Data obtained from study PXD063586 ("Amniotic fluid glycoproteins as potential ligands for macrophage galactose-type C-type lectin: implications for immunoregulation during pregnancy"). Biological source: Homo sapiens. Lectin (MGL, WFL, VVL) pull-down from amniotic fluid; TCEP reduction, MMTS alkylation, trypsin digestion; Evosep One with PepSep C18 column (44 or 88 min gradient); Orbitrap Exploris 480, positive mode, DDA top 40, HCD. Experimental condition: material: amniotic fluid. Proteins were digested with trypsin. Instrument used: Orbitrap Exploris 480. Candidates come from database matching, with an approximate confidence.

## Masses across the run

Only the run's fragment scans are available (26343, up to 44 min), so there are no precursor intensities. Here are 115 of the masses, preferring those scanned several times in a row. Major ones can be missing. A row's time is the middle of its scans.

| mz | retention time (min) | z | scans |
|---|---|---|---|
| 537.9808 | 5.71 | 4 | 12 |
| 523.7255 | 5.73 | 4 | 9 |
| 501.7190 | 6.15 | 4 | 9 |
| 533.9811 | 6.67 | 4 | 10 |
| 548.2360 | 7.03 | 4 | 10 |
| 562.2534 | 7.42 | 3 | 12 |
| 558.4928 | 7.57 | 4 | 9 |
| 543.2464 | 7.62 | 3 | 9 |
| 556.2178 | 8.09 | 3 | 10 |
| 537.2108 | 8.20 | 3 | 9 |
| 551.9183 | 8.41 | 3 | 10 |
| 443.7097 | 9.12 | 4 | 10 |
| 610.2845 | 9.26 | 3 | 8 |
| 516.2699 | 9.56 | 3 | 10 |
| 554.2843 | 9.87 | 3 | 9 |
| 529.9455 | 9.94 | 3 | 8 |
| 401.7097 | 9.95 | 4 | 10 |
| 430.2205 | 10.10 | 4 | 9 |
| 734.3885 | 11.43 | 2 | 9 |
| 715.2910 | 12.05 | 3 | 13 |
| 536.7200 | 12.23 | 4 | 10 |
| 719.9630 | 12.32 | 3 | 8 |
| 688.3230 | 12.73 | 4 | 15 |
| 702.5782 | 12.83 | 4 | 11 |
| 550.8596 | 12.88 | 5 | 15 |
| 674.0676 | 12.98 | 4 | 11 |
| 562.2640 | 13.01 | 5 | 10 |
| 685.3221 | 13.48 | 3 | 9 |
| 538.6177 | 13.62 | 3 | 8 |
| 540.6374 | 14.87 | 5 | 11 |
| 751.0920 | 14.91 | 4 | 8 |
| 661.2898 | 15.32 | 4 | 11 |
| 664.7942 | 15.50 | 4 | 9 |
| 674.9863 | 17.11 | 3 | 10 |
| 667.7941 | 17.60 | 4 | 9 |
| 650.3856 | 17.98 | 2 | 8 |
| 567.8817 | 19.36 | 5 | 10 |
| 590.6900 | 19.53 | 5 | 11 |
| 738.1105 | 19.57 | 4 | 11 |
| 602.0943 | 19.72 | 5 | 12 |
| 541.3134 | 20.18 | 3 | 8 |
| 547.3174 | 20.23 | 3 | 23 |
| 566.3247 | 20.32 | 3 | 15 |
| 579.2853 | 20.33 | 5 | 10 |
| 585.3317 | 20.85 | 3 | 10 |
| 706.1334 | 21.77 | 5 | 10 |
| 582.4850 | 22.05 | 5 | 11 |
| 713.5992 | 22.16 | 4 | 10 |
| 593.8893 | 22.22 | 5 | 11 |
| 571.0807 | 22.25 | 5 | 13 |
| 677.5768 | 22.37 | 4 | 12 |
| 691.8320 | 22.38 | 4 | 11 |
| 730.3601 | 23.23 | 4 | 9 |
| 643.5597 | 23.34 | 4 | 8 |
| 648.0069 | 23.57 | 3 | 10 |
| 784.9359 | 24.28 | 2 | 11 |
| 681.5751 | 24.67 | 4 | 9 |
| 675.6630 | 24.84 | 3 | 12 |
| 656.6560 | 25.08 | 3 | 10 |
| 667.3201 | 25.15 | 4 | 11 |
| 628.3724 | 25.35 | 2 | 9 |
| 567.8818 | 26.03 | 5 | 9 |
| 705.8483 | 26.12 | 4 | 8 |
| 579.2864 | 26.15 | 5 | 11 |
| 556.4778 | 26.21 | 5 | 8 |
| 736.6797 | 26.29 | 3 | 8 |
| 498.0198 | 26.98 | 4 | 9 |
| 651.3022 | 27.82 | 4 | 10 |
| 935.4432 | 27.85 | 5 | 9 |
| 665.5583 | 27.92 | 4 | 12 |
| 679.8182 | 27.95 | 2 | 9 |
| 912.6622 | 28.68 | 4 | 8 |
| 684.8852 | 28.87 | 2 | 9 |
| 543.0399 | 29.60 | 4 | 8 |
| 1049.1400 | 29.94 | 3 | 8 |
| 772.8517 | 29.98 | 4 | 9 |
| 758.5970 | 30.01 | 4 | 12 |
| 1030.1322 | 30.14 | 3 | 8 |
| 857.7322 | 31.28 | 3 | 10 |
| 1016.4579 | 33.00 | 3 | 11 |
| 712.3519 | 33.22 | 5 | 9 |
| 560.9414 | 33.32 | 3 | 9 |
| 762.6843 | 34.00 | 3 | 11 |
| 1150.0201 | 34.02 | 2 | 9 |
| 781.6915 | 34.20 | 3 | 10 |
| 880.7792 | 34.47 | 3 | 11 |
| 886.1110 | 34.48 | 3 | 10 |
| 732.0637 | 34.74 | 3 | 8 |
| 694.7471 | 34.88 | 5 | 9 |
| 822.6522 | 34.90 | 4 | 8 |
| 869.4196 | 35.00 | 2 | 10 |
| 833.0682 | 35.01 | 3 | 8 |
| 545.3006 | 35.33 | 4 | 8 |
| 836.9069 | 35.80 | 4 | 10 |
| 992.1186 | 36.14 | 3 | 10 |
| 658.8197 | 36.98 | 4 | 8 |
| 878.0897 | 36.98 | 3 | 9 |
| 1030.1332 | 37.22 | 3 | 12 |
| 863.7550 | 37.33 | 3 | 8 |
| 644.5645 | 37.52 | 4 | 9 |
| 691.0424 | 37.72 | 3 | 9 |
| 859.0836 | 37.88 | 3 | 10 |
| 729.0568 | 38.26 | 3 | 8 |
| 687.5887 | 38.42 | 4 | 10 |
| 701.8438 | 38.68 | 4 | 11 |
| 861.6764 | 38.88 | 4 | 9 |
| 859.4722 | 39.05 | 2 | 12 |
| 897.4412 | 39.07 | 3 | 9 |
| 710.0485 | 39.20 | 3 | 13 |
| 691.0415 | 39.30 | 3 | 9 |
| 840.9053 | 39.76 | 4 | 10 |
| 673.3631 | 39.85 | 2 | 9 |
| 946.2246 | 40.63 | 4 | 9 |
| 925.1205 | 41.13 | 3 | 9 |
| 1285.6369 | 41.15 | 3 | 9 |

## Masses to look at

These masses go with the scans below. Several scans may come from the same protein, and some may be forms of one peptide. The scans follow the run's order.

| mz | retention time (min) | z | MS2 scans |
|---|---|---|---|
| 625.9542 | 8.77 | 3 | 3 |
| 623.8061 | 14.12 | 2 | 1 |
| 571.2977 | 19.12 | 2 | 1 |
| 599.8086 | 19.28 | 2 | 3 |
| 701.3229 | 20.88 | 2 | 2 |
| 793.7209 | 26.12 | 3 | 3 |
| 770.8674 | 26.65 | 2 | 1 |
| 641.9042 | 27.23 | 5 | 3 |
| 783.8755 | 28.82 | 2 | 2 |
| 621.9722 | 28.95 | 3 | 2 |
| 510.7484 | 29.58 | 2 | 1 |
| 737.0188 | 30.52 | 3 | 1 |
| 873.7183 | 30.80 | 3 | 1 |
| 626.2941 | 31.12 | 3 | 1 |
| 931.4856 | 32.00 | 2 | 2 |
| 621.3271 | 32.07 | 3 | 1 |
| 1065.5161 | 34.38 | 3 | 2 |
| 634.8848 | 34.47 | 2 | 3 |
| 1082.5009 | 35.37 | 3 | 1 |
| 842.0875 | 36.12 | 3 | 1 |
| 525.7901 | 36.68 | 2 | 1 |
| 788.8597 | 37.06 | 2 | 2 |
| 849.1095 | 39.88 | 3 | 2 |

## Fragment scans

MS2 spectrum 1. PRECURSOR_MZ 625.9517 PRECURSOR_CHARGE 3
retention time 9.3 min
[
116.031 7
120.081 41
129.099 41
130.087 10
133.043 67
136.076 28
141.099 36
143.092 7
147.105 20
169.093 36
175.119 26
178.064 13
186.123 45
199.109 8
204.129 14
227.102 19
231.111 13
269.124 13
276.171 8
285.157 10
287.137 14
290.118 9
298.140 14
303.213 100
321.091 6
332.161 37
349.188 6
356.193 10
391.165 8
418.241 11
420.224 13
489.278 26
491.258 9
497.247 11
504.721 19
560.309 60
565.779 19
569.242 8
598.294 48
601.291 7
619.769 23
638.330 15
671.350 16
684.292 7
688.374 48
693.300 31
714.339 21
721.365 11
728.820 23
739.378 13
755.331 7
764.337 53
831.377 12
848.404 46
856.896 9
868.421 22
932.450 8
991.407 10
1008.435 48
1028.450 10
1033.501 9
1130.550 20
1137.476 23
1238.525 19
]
Peak labels: 175.119 = y1 +R | 303.213 = y2 +K | 638.330 = y5 +STM[Oxidation] | 739.378 = y6 +T | 868.421 = y7 +E | 1008.435 = b8 | 1137.476 = b9 +E | 1238.525 = b10 +T | 721.365 = y6-18 | 991.407 = b8-17 | 133.043 = immonium C(cam) | 136.076 = immonium Y
ID: QITC[Carbamidomethyl]S[Dehydrated]LC[Carbamidomethyl]YETSTM[Oxidation]KR (20%); alternatively QIT[Dehydrated]C[Carbamidomethyl]SLC[Carbamidomethyl]YETSTM[Oxidation]KR (15%)
From: SCAN domain-containing protein 3 (SCAND3, Q6R2W3), if the peptide is right

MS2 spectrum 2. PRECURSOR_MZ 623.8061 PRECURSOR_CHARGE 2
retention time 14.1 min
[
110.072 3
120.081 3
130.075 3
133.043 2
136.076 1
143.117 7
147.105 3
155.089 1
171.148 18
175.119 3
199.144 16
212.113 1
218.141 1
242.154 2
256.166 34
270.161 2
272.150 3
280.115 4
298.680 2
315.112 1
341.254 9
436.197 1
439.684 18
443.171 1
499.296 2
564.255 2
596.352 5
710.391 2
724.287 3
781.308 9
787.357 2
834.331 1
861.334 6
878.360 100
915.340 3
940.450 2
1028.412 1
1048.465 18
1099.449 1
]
Peak labels: 175.119 = y1 +R | 436.197 = y3 +TC[Carbamidomethyl] | 564.255 = y4 +Q | 724.287 = y5 +C[Carbamidomethyl] | 781.308 = y6 +G | 878.360 = y7 +P | 439.684 = y7^2 | 1048.465 = y9 +GI | 199.144 = b2 +VV | 256.166 = b3 +G | 861.334 = y7-17 | 171.148 = a2 | 315.112 = int PGC[Carbamidomethyl] | 443.171 = int PGC[Carbamidomethyl]Q | 133.043 = immonium C(cam)
ID: VVGIPGC[Carbamidomethyl]QTC[Carbamidomethyl]R (99%)
From: Bone marrow proteoglycan (PRG2, P13727)

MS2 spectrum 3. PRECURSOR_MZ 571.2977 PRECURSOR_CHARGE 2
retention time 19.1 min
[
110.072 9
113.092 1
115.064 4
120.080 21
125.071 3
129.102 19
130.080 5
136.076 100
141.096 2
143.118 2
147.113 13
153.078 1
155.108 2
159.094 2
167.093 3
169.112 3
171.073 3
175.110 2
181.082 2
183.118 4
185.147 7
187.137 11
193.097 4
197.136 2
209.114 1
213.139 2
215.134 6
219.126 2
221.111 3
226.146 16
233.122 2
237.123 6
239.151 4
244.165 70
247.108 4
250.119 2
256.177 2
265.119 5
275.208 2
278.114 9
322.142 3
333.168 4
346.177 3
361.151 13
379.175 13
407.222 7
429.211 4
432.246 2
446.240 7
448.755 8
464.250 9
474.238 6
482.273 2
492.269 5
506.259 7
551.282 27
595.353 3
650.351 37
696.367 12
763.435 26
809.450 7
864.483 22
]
Peak labels: 147.113 = y1 +K | 244.165 = y2 +P | 464.250 = y4 +GY | 551.282 = y5 +S | 650.351 = y6 +V | 763.435 = y7 +L | 864.483 = y8 +T | 278.114 = b3 +GGY | 129.102 = y1-18 | 446.240 = y4-18 | 361.151 = b4-18 | 474.238 = b5-18 | 250.119 = a3 | 237.123 = int YT-28 | 247.108 = int YT-18 | 265.119 = int YT | 322.142 = int GYT | 136.076 = immonium Y
ID: GGYTLVSGYPK (99%)
From: Hemopexin (HPX, P02790)

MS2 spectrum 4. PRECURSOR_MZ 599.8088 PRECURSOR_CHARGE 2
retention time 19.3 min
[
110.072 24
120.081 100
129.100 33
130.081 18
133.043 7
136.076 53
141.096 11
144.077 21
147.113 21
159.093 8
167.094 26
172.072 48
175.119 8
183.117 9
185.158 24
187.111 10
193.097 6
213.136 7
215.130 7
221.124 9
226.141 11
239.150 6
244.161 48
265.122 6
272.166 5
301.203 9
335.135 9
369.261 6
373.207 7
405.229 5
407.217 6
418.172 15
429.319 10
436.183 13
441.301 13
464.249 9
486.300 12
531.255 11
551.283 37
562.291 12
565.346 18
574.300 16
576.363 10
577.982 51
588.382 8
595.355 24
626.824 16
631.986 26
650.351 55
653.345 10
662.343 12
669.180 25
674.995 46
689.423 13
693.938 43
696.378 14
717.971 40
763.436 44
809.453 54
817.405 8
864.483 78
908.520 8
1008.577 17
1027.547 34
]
Against scan 3, this peptide measures about 57.02 Da heavier. Recurring here: scan 3's y1, y4, y5, y6, y7 and y8. Shifted by that mass: scan 3's b3 to 335.135.
Peak labels: 147.113 = y1 +K | 464.249 = y4 +GYP | 551.283 = y5 +S | 650.351 = y6 +V | 763.436 = y7 +L | 864.483 = y8 +T | 1027.547 = y9 +Y | 172.072 = b2 +[Carbamidomethyl]-GG | 335.135 = b3 +Y | 436.183 = b4 +T | 418.172 = b4-18 | 531.255 = b5-18 | 144.077 = a2 | 136.076 = immonium Y
ID: [Carbamidomethyl]-GGYTLVSGYPK (70%)
From: Hemopexin (HPX, P02790), if the peptide is right

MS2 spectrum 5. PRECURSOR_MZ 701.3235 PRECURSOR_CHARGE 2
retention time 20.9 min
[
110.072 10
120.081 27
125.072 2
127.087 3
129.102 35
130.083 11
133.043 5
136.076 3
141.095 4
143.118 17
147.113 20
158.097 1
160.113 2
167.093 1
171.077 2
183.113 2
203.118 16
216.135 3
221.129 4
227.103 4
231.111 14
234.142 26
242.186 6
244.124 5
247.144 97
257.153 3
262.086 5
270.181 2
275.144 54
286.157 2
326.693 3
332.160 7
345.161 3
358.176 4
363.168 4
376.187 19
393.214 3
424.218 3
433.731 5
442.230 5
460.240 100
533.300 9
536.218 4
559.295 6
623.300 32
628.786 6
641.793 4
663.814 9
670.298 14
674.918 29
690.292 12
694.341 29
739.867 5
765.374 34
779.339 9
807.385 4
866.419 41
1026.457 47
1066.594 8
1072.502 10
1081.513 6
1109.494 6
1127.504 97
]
Peak labels: 147.113 = y1 +K | 234.142 = y2 +S | 460.240 = y4 +PE | 623.300 = y5 +Y | 694.341 = y6 +A | 765.374 = y7 +A | 866.419 = y8 +T | 1026.457 = y9 +C[Carbamidomethyl] | 1127.504 = y10 +T | 376.187 = b3 +[Delta:H(2)C(2)]-TFT | 536.218 = b4 +C[Carbamidomethyl] | 779.339 = b7 +TAA | 129.102 = y1-18 | 216.135 = y2-18 | 442.230 = y4-18 | 1109.494 = y10-18 | 628.786 = y11-18^2 | 358.176 = b3-18 | 690.292 = b6-18 | 247.144 = a2 | 227.103 = int PE | 262.086 = int TC[Carbamidomethyl] | 332.160 = int AYP | 120.081 = immonium F | 133.043 = immonium C(cam) | 136.076 = immonium Y
ID: [Delta:H(2)C(2)]-TFTC[Carbamidomethyl]TAAYPESK (65%)
From: Immunoglobulin heavy constant alpha 1 (IGHA1, P01876), if the peptide is right

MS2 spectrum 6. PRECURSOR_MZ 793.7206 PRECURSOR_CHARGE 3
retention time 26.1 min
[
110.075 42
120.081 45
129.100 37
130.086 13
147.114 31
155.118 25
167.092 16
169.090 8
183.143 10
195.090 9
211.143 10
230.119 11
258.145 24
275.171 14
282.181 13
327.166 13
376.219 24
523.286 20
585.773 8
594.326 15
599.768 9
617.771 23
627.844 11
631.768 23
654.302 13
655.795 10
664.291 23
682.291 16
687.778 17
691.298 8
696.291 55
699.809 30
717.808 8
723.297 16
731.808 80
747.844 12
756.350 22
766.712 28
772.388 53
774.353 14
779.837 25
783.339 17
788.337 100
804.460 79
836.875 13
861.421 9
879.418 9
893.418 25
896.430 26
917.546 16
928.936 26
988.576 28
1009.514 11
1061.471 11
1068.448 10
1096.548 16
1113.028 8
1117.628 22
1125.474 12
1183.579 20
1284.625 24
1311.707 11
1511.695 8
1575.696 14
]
Peak labels: 147.114 = y1 +K | 275.171 = y2 +Q | 376.219 = y3 +T | 523.286 = y4 +F | 594.326 = y5 +A | 804.460 = y7 +PL | 917.546 = y8 +L | 988.576 = y9 +A | 1117.628 = y10 +E | 627.844 = y11^2 +H | 1311.707 = y12 +G | 1113.028 = y20^2 | 155.118 = b1 +[Delta:H(2)C(2)]-K | 327.166 = b3 +GD | 1068.448 = b9 | 1125.474 = b10 +G | 631.768 = b11^2 +H | 696.291 = b12^2 +E | 731.808 = b13^2 +A | 1575.696 = b14 +L | 836.875 = b15^2 +P | 893.418 = b16^2 +L | 928.936 = b17^2 +A | 130.086 = y1-17 | 258.145 = y2-17 | 1061.471 = b10-64 | 687.778 = b12-17^2 | 723.297 = b13-17^2 | 1511.695 = b14-64 | 779.837 = b14-17^2 | 772.388 = precursor-64^3 | 211.143 = int LP | 282.181 = int ALP | 120.081 = immonium F
ID: [Delta:H(2)C(2)]-KGDTFSC[Carbamidomethyl]M[Oxidation]VGHEALPLAFTQK (90%)
From: Immunoglobulin heavy constant alpha 1 (IGHA1, P01876)

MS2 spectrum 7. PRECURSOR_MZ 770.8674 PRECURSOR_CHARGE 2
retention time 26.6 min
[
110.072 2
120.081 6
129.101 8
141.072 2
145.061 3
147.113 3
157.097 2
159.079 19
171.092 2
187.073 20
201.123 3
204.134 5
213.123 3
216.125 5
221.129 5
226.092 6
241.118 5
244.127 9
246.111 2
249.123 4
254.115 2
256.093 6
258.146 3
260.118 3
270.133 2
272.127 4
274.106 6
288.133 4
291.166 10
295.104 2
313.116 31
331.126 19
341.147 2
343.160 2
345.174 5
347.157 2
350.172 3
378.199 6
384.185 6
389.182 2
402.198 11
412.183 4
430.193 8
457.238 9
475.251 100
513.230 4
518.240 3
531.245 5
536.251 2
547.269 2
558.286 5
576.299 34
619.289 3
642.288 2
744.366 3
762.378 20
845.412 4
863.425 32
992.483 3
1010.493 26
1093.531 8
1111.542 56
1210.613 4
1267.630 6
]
Peak labels: 147.113 = y1 +K | 204.134 = y2 +G | 291.166 = y3 +S | 378.199 = y4 +S | 475.251 = y5 +P | 576.299 = y6 +T | 762.378 = y7 +W | 863.425 = y8 +T | 1010.493 = y9 +F | 1111.542 = y10 +T | 1210.613 = y11 +V | 1267.630 = y12 +G | 187.073 = b2 +DA | 274.106 = b3 +S | 331.126 = b4 +G | 430.193 = b5 +V | 531.245 = b6 +T | 129.101 = y1-18 | 457.238 = y5-18 | 558.286 = y6-18 | 744.366 = y7-18 | 845.412 = y8-18 | 992.483 = y9-18 | 1093.531 = y10-18 | 547.269 = y10-18^2 | 256.093 = b3-18 | 313.116 = b4-18 | 412.183 = b5-18 | 513.230 = b6-18 | 159.079 = a2 | 246.111 = a3 | 402.198 = a5 | 145.061 = int SG | 157.097 = int GV | 201.123 = int VT | 221.129 = int TF-28 | 249.123 = int TF | 254.115 = int PSS-18 | 258.146 = int GVT | 272.127 = int PSS | 288.133 = int TW | 345.174 = int SGVT | 350.172 = int TFT | 389.182 = int TWT | 536.251 = int TFTW | 120.081 = immonium F
ID: DASGVTFTWTPSSGK (99%)
From: Immunoglobulin heavy constant alpha 1 (IGHA1, P01876)

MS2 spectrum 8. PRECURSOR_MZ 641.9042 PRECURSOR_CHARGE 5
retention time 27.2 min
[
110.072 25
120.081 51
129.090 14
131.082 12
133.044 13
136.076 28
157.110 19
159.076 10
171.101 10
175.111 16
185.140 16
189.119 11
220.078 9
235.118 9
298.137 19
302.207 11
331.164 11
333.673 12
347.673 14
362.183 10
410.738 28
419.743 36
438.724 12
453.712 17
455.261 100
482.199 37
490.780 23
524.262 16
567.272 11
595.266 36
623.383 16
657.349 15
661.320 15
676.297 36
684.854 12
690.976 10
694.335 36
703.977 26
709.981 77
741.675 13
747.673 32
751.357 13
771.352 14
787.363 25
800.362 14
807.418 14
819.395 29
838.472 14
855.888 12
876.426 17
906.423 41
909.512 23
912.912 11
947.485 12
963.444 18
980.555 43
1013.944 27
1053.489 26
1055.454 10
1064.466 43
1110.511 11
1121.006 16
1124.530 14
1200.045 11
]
Peak labels: 524.262 = y3 +YWR | 661.320 = y4 +H | 331.164 = y4^2 | 819.395 = y6 +GT | 906.423 = y7 +S | 453.712 = y7^2 | 1053.489 = y8 +F | 1124.530 = y9 +A | 855.888 = y14^2 | 912.912 = y15^2 +N | 1013.944 = y17^2 +SD | 676.297 = y17^3 | 1064.466 = y18^2 +T | 709.981 = y18^3 | 1121.006 = y19^2 +L | 747.673 = y19^3 | 771.352 = y20^3 +A | 1200.045 = y21^2 +S | 800.362 = y21^3 | 595.266 = b5 | 298.137 = b5^2 | 694.335 = b6 +V | 347.673 = b6^2 | 807.418 = b7 +L | 157.110 = y1-18 | 1055.454 = y18-18^2 | 438.724 = b8-18^2 | 947.485 = b9-18 | 133.044 = a1 | 220.078 = a2 | 567.272 = a5 | 131.082 = int SA-28 | 159.076 = int SA | 235.118 = int PH | 110.072 = immonium H | 120.081 = immonium F | 136.076 = immonium Y
ID: C[Carbamidomethyl]SPHLVLSALTSDNH[Carbamidomethyl]GATYAFSGTHYWR (45%)
From: Hemopexin (HPX, P02790), if the peptide is right

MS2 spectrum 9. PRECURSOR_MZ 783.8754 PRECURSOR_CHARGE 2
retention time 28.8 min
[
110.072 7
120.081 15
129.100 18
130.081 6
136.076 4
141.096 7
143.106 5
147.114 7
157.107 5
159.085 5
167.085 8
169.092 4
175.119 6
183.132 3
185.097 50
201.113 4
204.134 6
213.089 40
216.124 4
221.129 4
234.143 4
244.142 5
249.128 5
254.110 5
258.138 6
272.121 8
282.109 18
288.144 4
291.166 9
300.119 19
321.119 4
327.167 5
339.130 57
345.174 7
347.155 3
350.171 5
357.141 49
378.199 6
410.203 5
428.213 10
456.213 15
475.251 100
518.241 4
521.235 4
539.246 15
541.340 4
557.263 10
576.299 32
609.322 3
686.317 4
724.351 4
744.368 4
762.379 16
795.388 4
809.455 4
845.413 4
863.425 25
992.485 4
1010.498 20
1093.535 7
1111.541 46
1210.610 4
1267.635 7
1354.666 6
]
Against scan 7, this peptide measures about 26.02 Da heavier. Recurring here: that scan's y5, y6, y7, y8, y9, y10, y11 and y12. Moved by the same mass: scan 7's b2 to 213.089, b3 to 300.119, b4 to 357.141, b5 to 456.213, b6 to 557.263.
Peak labels: 147.114 = y1 +K | 204.134 = y2 +G | 291.166 = y3 +S | 378.199 = y4 +S | 475.251 = y5 +P | 576.299 = y6 +T | 762.379 = y7 +W | 863.425 = y8 +T | 1010.498 = y9 +F | 1111.541 = y10 +T | 1210.610 = y11 +V | 1267.635 = y12 +G | 1354.666 = y13 +S | 213.089 = b2 +[Delta:H(2)C(2)]-DA | 300.119 = b3 +S | 357.141 = b4 +G | 456.213 = b5 +V | 557.263 = b6 +T | 744.368 = y7-18 | 845.413 = y8-18 | 992.485 = y9-18 | 1093.535 = y10-18 | 282.109 = b3-18 | 339.130 = b4-18 | 539.246 = b6-18 | 686.317 = b7-18 | 272.121 = a3 | 428.213 = a5 | 345.174 = int SGVT | 350.171 = int TFT | 120.081 = immonium F
ID: [Delta:H(2)C(2)]-DASGVTFTWTPSSGK (90%)
From: Immunoglobulin heavy constant alpha 1 (IGHA1, P01876)

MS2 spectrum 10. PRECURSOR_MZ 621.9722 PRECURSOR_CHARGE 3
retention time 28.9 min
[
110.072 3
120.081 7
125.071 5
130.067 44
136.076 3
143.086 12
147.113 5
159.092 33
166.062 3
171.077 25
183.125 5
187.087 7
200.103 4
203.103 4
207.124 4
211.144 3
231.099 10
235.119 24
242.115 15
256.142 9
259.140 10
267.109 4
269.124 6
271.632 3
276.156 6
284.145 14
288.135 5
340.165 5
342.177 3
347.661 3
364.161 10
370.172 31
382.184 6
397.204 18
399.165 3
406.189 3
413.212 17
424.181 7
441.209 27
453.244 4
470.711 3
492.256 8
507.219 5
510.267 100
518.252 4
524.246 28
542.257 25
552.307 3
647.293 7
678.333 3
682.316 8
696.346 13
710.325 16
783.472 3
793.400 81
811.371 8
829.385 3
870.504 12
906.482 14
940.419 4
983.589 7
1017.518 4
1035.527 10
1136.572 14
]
Peak labels: 147.113 = y1 +K | 276.156 = y2 +E | 413.212 = y3 +H | 510.267 = y4 +P | 696.346 = y5 +W | 793.400 = y6 +P | 397.204 = y6^2 | 906.482 = y7 +L | 1035.527 = y8 +E | 1136.572 = y9 +T | 171.077 = b2 +[Delta:H(2)C(2)]-SG | 242.115 = b3 +A | 370.172 = b4 +Q | 441.209 = b5 +A | 542.257 = b6 +T | 829.385 = b8 +WT | 130.067 = y2-17^2 | 492.256 = y4-18 | 678.333 = y5-18 | 340.165 = y5-17^2 | 1017.518 = y8-18 | 424.181 = b5-17 | 524.246 = b6-18 | 710.325 = b7-18 | 811.371 = b8-18 | 940.419 = b9-18 | 342.177 = a4 | 200.103 = int AQ | 203.103 = int TE-28 | 207.124 = int PH-28 | 211.144 = int LP | 231.099 = int TE | 235.119 = int PH | 267.109 = int HE | 288.135 = int TW | 364.161 = int PHE | 518.252 = int PWPH | 647.293 = int PWPHE | 110.072 = immonium H | 159.092 = immonium W
ID: [Delta:H(2)C(2)]-SGAQATWTELPWPHEK (90%)
From: Hemopexin (HPX, P02790)

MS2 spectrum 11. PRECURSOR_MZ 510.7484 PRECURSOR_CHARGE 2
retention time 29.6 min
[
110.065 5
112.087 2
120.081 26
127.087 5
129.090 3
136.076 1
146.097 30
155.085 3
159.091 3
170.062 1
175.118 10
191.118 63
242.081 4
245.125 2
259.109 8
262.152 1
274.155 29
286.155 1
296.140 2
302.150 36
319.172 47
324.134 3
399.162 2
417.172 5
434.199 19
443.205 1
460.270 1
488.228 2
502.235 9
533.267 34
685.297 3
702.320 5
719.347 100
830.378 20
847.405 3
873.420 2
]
Peak labels: 175.118 = y1 +R | 262.152 = y2 +S | 319.172 = y3 +G | 434.199 = y4 +D | 533.267 = y5 +V | 719.347 = y6 +W | 847.405 = y7 +Q | 302.150 = b2 +[Delta:H(2)C(2)]-FQ | 488.228 = b3 +W | 702.320 = b5 +VD | 245.125 = y2-17 | 417.172 = y4-17 | 830.378 = y7-17 | 685.297 = b5-17 | 146.097 = a1 | 274.155 = a2 | 502.235 = precursor-17^2 | 286.155 = int WV | 112.087 = immonium R-17 | 120.081 = immonium F | 159.091 = immonium W
ID: [Delta:H(2)C(2)]-FQWVDGSR (90%)
From: Bone marrow proteoglycan (PRG2, P13727)

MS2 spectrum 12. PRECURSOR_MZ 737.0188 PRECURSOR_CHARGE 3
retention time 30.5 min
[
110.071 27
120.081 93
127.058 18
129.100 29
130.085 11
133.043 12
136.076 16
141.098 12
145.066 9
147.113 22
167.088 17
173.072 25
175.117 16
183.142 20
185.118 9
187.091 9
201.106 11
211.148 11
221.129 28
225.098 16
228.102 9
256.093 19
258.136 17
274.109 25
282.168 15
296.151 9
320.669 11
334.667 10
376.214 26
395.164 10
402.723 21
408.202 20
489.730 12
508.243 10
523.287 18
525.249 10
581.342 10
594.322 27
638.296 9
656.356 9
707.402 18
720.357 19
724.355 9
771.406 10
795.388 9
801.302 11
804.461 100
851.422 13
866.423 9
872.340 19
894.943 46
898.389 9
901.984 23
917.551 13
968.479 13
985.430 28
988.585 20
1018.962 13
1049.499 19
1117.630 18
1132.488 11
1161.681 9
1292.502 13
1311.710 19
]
Relative to scan 6, the neutral mass is about 170.11 Da lighter. The peaks in common include that scan's y3, y4, y5, y7, y8, y9, y10 and y12.
Peak labels: 147.113 = y1 +K | 376.214 = y3 +TQ | 523.287 = y4 +F | 594.322 = y5 +A | 707.402 = y6 +L | 804.461 = y7 +P | 917.551 = y8 +L | 988.585 = y9 +A | 1117.630 = y10 +E | 1311.710 = y12 +GH | 656.356 = y12^2 | 771.406 = y14^2 +MV | 851.422 = y15^2 +C[Carbamidomethyl] | 894.943 = y16^2 +S | 968.479 = y17^2 +F | 274.109 = b3 +GDT | 1292.502 = b12 | 130.085 = y1-17 | 256.093 = b3-18 | 110.071 = immonium H | 120.081 = immonium F | 133.043 = immonium C(cam)
ID: GDTFSC[Carbamidomethyl]MVGHEALPLAFTQK (99%)
From: Immunoglobulin heavy constant alpha 1 (IGHA1, P01876)

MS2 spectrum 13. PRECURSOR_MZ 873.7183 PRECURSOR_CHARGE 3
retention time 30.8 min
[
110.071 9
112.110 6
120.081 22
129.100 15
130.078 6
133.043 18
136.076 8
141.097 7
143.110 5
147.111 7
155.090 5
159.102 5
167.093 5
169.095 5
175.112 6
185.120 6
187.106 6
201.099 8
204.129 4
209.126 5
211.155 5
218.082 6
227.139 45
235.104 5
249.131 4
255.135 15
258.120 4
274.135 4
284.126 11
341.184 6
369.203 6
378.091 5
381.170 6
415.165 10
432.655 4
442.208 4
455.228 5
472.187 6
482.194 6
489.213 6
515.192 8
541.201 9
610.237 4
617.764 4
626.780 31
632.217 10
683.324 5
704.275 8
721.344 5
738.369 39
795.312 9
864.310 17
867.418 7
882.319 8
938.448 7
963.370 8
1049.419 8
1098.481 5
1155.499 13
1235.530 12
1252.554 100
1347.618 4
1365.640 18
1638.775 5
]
Peak labels: 147.111 = y1 +K | 738.369 = y6 | 867.418 = y7 +E | 938.448 = y8 +A | 1098.481 = y9 +C[Carbamidomethyl] | 1155.499 = y10 +G | 1252.554 = y11 +P | 626.780 = y11^2 | 1365.640 = y12 +L | 683.324 = y12^2 | 1638.775 = y15 +SSV | 255.135 = b2 +[Delta:H(2)C(2)]-DL | 415.165 = b3 +C[Carbamidomethyl] | 472.187 = b4 +G | 632.217 = b5 +C[Carbamidomethyl] | 882.319 = b7 +YS | 187.106 = y2-17 | 721.344 = y6-17 | 1235.530 = y11-17 | 1347.618 = y12-18 | 864.310 = b7-18 | 963.370 = b8-18 | 227.139 = a2 | 378.091 = int C[Carbamidomethyl]GC[Carbamidomethyl] | 515.192 = int PGC[Carbamidomethyl]AE | 110.071 = immonium H | 133.043 = immonium C(cam) | 136.076 = immonium Y
ID: [Delta:H(2)C(2)]-DLC[Carbamidomethyl]GC[Carbamidomethyl]YSVSSVLPGC[Carbamidomethyl]AEPWNHGK (85%)
From: Immunoglobulin heavy constant alpha 1 (IGHA1, P01876)

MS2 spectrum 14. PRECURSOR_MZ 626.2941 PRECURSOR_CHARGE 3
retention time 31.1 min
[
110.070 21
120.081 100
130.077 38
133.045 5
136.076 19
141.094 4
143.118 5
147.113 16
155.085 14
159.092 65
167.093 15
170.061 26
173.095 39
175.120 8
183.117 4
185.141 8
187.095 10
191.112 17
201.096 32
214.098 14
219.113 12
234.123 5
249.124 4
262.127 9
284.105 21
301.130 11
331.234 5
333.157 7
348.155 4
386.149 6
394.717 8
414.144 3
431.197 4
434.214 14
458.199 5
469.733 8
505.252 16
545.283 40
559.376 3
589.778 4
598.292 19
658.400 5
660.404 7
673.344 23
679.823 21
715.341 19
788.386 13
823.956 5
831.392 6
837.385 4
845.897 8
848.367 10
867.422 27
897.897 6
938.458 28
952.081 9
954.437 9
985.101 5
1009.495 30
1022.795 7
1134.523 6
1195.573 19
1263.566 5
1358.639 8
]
Peak labels: 175.120 = y1 +R | 545.283 = y4 +PWS | 673.344 = y5 +Q | 867.422 = y6 +H[Carbamidomethyl] | 434.214 = y6^2 | 938.458 = y7 +A | 469.733 = y7^2 | 1009.495 = y8 +A | 505.252 = y8^2 | 1195.573 = y9 +W | 598.292 = y9^2 | 1358.639 = y10 +Y | 679.823 = y10^2 | 715.341 = y11^2 +A | 845.897 = y13^2 +NF | 301.130 = b2 +WN | 589.778 = y9-17^2 | 837.385 = y13-17^2 | 284.105 = b2-17 | 219.113 = int FA | 333.157 = int NFA | 110.070 = immonium H | 120.081 = immonium F | 136.076 = immonium Y | 159.092 = immonium W
ID: WNFAYWAAH[Carbamidomethyl]QPWSR (90%)
From: Bone marrow proteoglycan (PRG2, P13727)

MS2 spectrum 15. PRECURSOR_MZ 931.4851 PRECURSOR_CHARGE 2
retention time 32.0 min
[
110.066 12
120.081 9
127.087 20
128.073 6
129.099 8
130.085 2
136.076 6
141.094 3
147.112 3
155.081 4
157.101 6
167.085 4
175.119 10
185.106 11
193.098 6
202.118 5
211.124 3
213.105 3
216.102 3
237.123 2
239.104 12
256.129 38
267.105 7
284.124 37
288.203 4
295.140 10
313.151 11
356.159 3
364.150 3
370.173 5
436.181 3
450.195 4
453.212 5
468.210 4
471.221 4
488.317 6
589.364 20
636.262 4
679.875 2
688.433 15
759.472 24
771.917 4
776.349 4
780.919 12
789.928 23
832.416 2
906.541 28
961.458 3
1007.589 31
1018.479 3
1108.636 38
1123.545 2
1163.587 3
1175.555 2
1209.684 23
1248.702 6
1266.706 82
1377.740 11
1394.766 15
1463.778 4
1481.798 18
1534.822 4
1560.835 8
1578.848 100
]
Peak labels: 175.119 = y1 +R | 288.203 = y2 +L | 488.317 = y4 +SI | 589.364 = y5 +T | 688.433 = y6 +V | 759.472 = y7 +A | 906.541 = y8 +F | 1007.589 = y9 +T | 1108.636 = y10 +T | 1209.684 = y11 +T | 1266.706 = y12 +G | 1394.766 = y13 +Q | 1481.798 = y14 +S | 1578.848 = y15 +P | 789.928 = y15^2 | 155.081 = b1 +[Delta:H(2)C(2)]-Q | 284.124 = b2 +E | 468.210 = b4 +PS | 1248.702 = y12-18 | 1377.740 = y13-17 | 1463.778 = y14-18 | 1560.835 = y15-18 | 780.919 = y15-18^2 | 364.150 = b3-17 | 450.195 = b4-18 | 636.262 = b6-17 | 127.087 = a1 | 256.129 = a2 | 295.140 = int PSQ-18 | 313.151 = int PSQ | 370.173 = int PSQG | 471.221 = int PSQGT | 120.081 = immonium F
ID: [Delta:H(2)C(2)]-QEPSQGTTTFAVTSILR (85%)
From: Immunoglobulin heavy constant alpha 1 (IGHA1, P01876)

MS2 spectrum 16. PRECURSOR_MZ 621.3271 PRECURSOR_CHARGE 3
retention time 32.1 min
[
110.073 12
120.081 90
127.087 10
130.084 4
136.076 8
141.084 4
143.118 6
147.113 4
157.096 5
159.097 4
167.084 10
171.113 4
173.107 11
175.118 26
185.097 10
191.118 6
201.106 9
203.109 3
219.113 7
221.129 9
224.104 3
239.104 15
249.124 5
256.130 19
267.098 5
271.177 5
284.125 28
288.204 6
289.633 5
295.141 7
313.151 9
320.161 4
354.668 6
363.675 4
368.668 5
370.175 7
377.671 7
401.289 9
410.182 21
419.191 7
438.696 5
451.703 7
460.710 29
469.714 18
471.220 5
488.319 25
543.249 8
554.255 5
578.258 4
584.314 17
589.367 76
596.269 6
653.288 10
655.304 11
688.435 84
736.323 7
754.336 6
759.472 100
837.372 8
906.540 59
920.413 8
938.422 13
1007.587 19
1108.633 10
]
Same neutral mass as scan 15, at another charge and at about the same time. Shared peaks include scan 15's y2, y4, y5, y6, y7, y8, y9 and y10.
Peak labels: 175.118 = y1 +R | 288.204 = y2 +L | 401.289 = y3 +I | 488.319 = y4 +S | 589.367 = y5 +T | 688.435 = y6 +V | 759.472 = y7 +A | 906.540 = y8 +F | 1007.587 = y9 +T | 1108.633 = y10 +T | 284.125 = b2 +[Delta:H(2)C(2)]-QE | 596.269 = b5 +PSQ | 653.288 = b6 +G | 754.336 = b7 +T | 271.177 = y2-17 | 267.098 = b2-17 | 578.258 = b5-18 | 736.323 = b7-18 | 837.372 = b8-18 | 938.422 = b9-18 | 127.087 = a1 | 256.130 = a2 | 143.118 = int AV-28 | 171.113 = int AV | 191.118 = int FA-28 | 219.113 = int FA | 221.129 = int TF-28 | 249.124 = int TF | 295.141 = int PSQ-18 | 313.151 = int PSQ | 320.161 = int TFA | 370.175 = int PSQG | 471.220 = int PSQGT | 120.081 = immonium F
ID: [Delta:H(2)C(2)]-QEPSQGTTTFAVTSILR (90%)
From: Immunoglobulin heavy constant alpha 1 (IGHA1, P01876)

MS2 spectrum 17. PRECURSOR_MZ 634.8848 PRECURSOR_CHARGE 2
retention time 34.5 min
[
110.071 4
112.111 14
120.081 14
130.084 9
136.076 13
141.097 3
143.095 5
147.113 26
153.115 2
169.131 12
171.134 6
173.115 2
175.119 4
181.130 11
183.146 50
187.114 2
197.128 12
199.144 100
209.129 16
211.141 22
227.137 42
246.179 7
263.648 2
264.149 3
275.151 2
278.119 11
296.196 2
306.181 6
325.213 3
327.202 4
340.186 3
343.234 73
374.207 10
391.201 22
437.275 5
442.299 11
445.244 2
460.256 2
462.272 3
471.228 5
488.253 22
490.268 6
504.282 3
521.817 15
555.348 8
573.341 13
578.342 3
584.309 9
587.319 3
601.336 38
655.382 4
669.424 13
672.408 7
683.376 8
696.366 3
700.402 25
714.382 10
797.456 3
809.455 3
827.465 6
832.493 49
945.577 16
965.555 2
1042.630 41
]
Peak labels: 147.113 = y1 +K | 246.179 = y2 +V | 343.234 = y3 +P | 442.299 = y4 +V | 669.424 = y6 +NL | 832.493 = y7 +Y | 945.577 = y8 +I | 1042.630 = y9 +P | 521.817 = y9^2 | 227.137 = b2 +[Delta:H(2)C(2)]-LS | 437.275 = b4 +PI | 714.382 = b6 +YN | 827.465 = b7 +L | 130.084 = y1-17 | 209.129 = b2-18 | 306.181 = b3-18 | 696.366 = b6-18 | 809.455 = b7-18 | 112.111 = a1 | 199.144 = a2 | 296.196 = a3 | 197.128 = int VP | 327.202 = int NLV | 374.207 = int PIY | 488.253 = int PIYN | 490.268 = int YNLV | 504.282 = int IYNL | 601.336 = int PIYNL | 700.402 = int PIYNLV | 136.076 = immonium Y
ID: [Delta:H(2)C(2)]-LSPIYNLVPVK (70%)
From: Complement component C9 (C9, P02748), if the peptide is right

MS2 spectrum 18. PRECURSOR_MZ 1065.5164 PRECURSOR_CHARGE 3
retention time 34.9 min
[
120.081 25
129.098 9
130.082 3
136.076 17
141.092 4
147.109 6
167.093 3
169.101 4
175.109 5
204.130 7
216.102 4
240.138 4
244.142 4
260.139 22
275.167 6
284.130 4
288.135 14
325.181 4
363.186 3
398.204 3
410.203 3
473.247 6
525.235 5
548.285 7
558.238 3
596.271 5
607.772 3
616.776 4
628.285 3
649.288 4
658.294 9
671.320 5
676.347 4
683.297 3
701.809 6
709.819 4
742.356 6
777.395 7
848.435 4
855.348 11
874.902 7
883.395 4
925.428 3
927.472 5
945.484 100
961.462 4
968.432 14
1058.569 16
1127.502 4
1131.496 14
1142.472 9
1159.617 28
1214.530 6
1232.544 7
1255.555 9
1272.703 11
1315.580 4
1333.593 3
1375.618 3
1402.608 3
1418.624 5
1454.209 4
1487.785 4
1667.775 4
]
Peak labels: 548.285 = y5 | 676.347 = y6 +Q | 777.395 = y7 +T | 848.435 = y8 +A | 945.484 = y9 +P | 473.247 = y9^2 | 1058.569 = y10 +L | 1159.617 = y11 +T | 1272.703 = y12 +L | 1487.785 = y14 +SQ | 1454.209 = y28^2 | 288.135 = b2 +[Delta:H(2)C(2)]-NF | 883.395 = b8 | 1142.472 = b11 +SGD | 1255.555 = b12 +L | 1418.624 = b13 +Y | 927.472 = y9-18 | 260.139 = a2 | 398.204 = int PATQ | 410.203 = int PPSQ | 525.235 = int PPSQD | 558.238 = int PATQC[Carbamidomethyl] | 596.271 = int PPSQDA | 671.320 = int PATQC[Carbamidomethyl]L | 120.081 = immonium F | 136.076 = immonium Y
ID: [Delta:H(2)C(2)]-NFPPSQDASGDLYTTSSQLTLPATQC[Carbamidomethyl]LAGK (80%)
From: Immunoglobulin heavy constant alpha 1 (IGHA1, P01876), if the peptide is right

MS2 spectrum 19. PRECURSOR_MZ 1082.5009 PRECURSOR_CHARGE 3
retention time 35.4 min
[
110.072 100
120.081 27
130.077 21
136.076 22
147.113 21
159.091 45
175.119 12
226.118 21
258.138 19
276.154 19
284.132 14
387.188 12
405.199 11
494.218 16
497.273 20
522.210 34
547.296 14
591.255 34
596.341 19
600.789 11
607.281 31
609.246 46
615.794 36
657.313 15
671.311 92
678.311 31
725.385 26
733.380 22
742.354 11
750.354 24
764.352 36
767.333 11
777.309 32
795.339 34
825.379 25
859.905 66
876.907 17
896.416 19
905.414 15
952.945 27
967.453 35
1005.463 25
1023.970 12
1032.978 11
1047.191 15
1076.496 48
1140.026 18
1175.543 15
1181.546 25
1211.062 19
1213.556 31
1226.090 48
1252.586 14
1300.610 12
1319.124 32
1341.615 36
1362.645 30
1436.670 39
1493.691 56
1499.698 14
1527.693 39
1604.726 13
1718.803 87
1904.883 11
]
Peak labels: 147.113 = y1 +K | 276.154 = y2 +E | 405.199 = y3 +E | 678.311 = y5 +SW | 825.379 = y6 +F | 896.416 = y7 +A | 967.453 = y8 +A | 1181.546 = y10 +VD | 1252.586 = y11 +A | 1436.670 = y13 +PS | 1493.691 = y14 +G | 1718.803 = y16 +PQ | 859.905 = y16^2 | 1904.883 = y17 +W | 952.945 = y17^2 | 1226.090 = y22^2 | 1319.124 = y23^2 +W | 1362.645 = y24^2 +S | 522.210 = b4 | 609.246 = b5 +S | 1005.463 = b8 +WPI | 1076.496 = b9 +A | 1213.556 = b10 +H | 607.281 = b10^2 | 1341.615 = b11 +Q | 671.311 = b11^2 | 1527.693 = b12 +W | 764.352 = b12^2 | 876.907 = b14^2 +PQ | 905.414 = b15^2 +G | 1032.978 = b18^2 +PSA | 1140.026 = b20^2 +VD | 1175.543 = b21^2 +A | 1211.062 = b22^2 +A | 387.188 = y3-18 | 1604.726 = y15-17 | 777.309 = b6-18 | 1023.970 = b18-18^2 | 494.218 = a4 | 1499.698 = a12 | 226.118 = int PQ | 547.296 = int PIAHQ | 733.380 = int PIAHQW | 110.072 = immonium H | 120.081 = immonium F | 159.091 = immonium W
ID: [Delta:H(2)C(2)]-DGWHSWPIAHQWPQGPSAVDAAFSWEEK (45%)
From: Hemopexin (HPX, P02790), if the peptide is right

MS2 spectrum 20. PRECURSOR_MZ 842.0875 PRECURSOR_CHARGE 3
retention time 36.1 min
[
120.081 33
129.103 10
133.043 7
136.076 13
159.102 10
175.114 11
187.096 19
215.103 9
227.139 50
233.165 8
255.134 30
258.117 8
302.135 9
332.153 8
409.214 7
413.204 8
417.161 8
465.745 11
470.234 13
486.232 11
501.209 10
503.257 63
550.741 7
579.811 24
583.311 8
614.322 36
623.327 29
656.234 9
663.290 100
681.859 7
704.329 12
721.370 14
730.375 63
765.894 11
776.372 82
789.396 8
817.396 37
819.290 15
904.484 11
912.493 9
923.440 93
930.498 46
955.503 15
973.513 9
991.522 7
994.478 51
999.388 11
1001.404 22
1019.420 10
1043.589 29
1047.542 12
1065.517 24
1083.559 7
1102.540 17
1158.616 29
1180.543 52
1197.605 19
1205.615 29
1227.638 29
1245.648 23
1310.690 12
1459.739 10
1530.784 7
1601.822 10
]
Peak labels: none made
ID: no confident match

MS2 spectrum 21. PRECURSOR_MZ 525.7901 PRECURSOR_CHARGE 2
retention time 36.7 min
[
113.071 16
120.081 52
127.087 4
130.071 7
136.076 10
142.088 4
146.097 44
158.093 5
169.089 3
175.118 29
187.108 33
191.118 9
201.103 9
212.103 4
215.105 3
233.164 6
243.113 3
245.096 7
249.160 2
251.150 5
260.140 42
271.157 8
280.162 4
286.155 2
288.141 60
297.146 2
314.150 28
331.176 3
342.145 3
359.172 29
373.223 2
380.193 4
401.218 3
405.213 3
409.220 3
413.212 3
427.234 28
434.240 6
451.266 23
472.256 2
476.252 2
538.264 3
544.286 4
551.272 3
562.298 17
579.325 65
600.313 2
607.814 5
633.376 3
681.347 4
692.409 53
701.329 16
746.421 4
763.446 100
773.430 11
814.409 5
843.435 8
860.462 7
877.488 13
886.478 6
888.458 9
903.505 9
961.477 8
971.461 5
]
Peak labels: 175.118 = y1 +R | 451.266 = y3 +YL | 579.325 = y4 +Q | 692.409 = y5 +L | 763.446 = y6 +A | 877.488 = y7 +N | 359.172 = b3 +[Delta:H(2)C(2)]-FNA | 472.256 = b4 +L | 600.313 = b5 +Q | 158.093 = y1-17 | 434.240 = y3-17 | 562.298 = y4-17 | 746.421 = y6-17 | 860.462 = y7-17 | 342.145 = b3-17 | 146.097 = a1 | 260.140 = a2 | 331.176 = a3 | 405.213 = int LQY | 476.252 = int ALQY | 120.081 = immonium F | 136.076 = immonium Y
ID: [Delta:H(2)C(2)]-FNALQYLR (85%)
From: Lumican (LUM, P51884)

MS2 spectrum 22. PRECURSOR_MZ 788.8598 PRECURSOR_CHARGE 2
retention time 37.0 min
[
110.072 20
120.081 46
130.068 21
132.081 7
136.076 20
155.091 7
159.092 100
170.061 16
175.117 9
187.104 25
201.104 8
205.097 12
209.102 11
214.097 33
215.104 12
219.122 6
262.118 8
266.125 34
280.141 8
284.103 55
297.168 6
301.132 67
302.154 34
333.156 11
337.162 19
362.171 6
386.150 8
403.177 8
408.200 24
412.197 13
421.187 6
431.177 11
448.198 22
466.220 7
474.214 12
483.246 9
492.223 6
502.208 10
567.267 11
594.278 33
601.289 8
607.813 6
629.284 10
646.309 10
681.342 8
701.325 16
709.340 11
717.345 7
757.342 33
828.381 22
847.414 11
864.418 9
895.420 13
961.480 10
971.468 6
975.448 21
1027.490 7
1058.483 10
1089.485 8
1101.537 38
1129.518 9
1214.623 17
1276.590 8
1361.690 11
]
Against scan 14, this peptide measures about 300.16 Da lighter. Shared peaks include that scan's b2. Shifted by that mass: that scan's y6 to 567.267 (y4 here), y8 to 709.340 (y6 here), y9 to 895.420 (y7 here), y10 to 1058.483 (y8 here).
Peak labels: 205.097 = y1 +W | 567.267 = y4 +HQP | 709.340 = y6 +AA | 895.420 = y7 +W | 1058.483 = y8 +Y | 1129.518 = y9 +A | 1276.590 = y10 +F | 301.132 = b2 +WN | 448.198 = b3 +F | 412.197 = y3-18 | 284.103 = b2-17 | 502.208 = b4-17 | 629.284 = b10-18^2 | 209.102 = int AH | 262.118 = int NF | 266.125 = int HQ | 280.141 = int AAH | 333.156 = int NFA | 337.162 = int AHQ | 408.200 = int AAHQ | 421.187 = int AYW | 466.220 = int WAAH | 492.223 = int AYWA | 110.072 = immonium H | 120.081 = immonium F | 136.076 = immonium Y | 159.092 = immonium W
ID: WNFAYWAAHQPW (99%)
From: Bone marrow proteoglycan (PRG2, P13727)

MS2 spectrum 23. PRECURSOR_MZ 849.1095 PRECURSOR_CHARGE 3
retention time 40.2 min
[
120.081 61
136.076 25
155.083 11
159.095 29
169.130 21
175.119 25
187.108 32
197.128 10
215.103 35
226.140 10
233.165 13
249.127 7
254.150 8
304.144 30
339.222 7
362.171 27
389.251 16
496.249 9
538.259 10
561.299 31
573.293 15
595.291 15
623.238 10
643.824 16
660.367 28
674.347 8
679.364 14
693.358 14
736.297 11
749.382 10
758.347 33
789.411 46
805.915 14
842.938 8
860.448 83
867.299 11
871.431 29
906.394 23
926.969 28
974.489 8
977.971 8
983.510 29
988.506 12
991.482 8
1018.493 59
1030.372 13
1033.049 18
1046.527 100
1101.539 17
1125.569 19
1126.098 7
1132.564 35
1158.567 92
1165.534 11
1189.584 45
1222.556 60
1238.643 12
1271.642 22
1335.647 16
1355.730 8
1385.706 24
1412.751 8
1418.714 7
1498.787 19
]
Peak labels: none made
ID: not identified

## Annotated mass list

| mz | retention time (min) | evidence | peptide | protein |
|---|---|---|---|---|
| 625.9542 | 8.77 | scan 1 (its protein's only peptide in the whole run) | QITC[Carbamidomethyl]S[Dehydrated]LC[Carbamidomethyl]YETSTM[Oxidation]KR (only a guess) | SCAND3, if the peptide is right (rests on one peptide) |
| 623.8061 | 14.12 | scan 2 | VVGIPGC[Carbamidomethyl]QTC[Carbamidomethyl]R | PRG2 |
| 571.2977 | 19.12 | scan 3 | GGYTLVSGYPK | HPX |
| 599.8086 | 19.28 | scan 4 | [Carbamidomethyl]-GGYTLVSGYPK (uncertain) | HPX, if the peptide is right |
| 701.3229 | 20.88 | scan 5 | [Delta:H(2)C(2)]-TFTC[Carbamidomethyl]TAAYPESK (uncertain) | IGHA1, if the peptide is right |
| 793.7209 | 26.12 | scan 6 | [Delta:H(2)C(2)]-KGDTFSC[Carbamidomethyl]M[Oxidation]VGHEALPLAFTQK | IGHA1 |
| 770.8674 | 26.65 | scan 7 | DASGVTFTWTPSSGK | IGHA1 |
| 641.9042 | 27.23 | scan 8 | C[Carbamidomethyl]SPHLVLSALTSDNH[Carbamidomethyl]GATYAFSGTHYWR (only a guess) | HPX, if the peptide is right |
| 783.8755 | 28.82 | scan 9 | [Delta:H(2)C(2)]-DASGVTFTWTPSSGK | IGHA1 |
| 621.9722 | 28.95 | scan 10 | [Delta:H(2)C(2)]-SGAQATWTELPWPHEK | HPX |
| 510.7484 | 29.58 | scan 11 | [Delta:H(2)C(2)]-FQWVDGSR | PRG2 |
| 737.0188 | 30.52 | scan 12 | GDTFSC[Carbamidomethyl]MVGHEALPLAFTQK | IGHA1 |
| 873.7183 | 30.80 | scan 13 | [Delta:H(2)C(2)]-DLC[Carbamidomethyl]GC[Carbamidomethyl]YSVSSVLPGC[Carbamidomethyl]AEPWNHGK | IGHA1 |
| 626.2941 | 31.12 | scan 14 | WNFAYWAAH[Carbamidomethyl]QPWSR | PRG2 |
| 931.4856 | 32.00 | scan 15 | [Delta:H(2)C(2)]-QEPSQGTTTFAVTSILR | IGHA1 |
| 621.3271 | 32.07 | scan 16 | [Delta:H(2)C(2)]-QEPSQGTTTFAVTSILR | IGHA1 |
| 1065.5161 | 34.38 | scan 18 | [Delta:H(2)C(2)]-NFPPSQDASGDLYTTSSQLTLPATQC[Carbamidomethyl]LAGK (uncertain) | IGHA1, if the peptide is right |
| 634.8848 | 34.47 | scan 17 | [Delta:H(2)C(2)]-LSPIYNLVPVK (uncertain) | C9, if the peptide is right |
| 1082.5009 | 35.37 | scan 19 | [Delta:H(2)C(2)]-DGWHSWPIAHQWPQGPSAVDAAFSWEEK (only a guess) | HPX, if the peptide is right |
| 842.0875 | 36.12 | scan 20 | unlabelled | - |
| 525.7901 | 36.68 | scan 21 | [Delta:H(2)C(2)]-FNALQYLR | LUM |
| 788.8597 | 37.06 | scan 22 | WNFAYWAAHQPW | PRG2 |
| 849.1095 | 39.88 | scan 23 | unlabelled | - |

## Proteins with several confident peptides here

- Scans 2, 11, 14 and 22: 4 peptides of Bone marrow proteoglycan (PRG2, P13727). These scans cover residues 98-108 and 172-193 of its 222 residues.
- Scans 3 and 10: 2 peptides of Hemopexin (HPX, P02790). These scans cover residues 333-343 and 387-402 of its 462 residues. Scans 4, 8 and 19 may belong here too.
- Scans 6, 7, 9, 12, 13, 15 and 16: 5 peptides of Immunoglobulin heavy constant alpha 1 (IGHA1, P01876). These scans cover residues 154-168, 178-200, 283-299 and 307-327 of its 398 residues. Scans 5 and 18 may belong here too.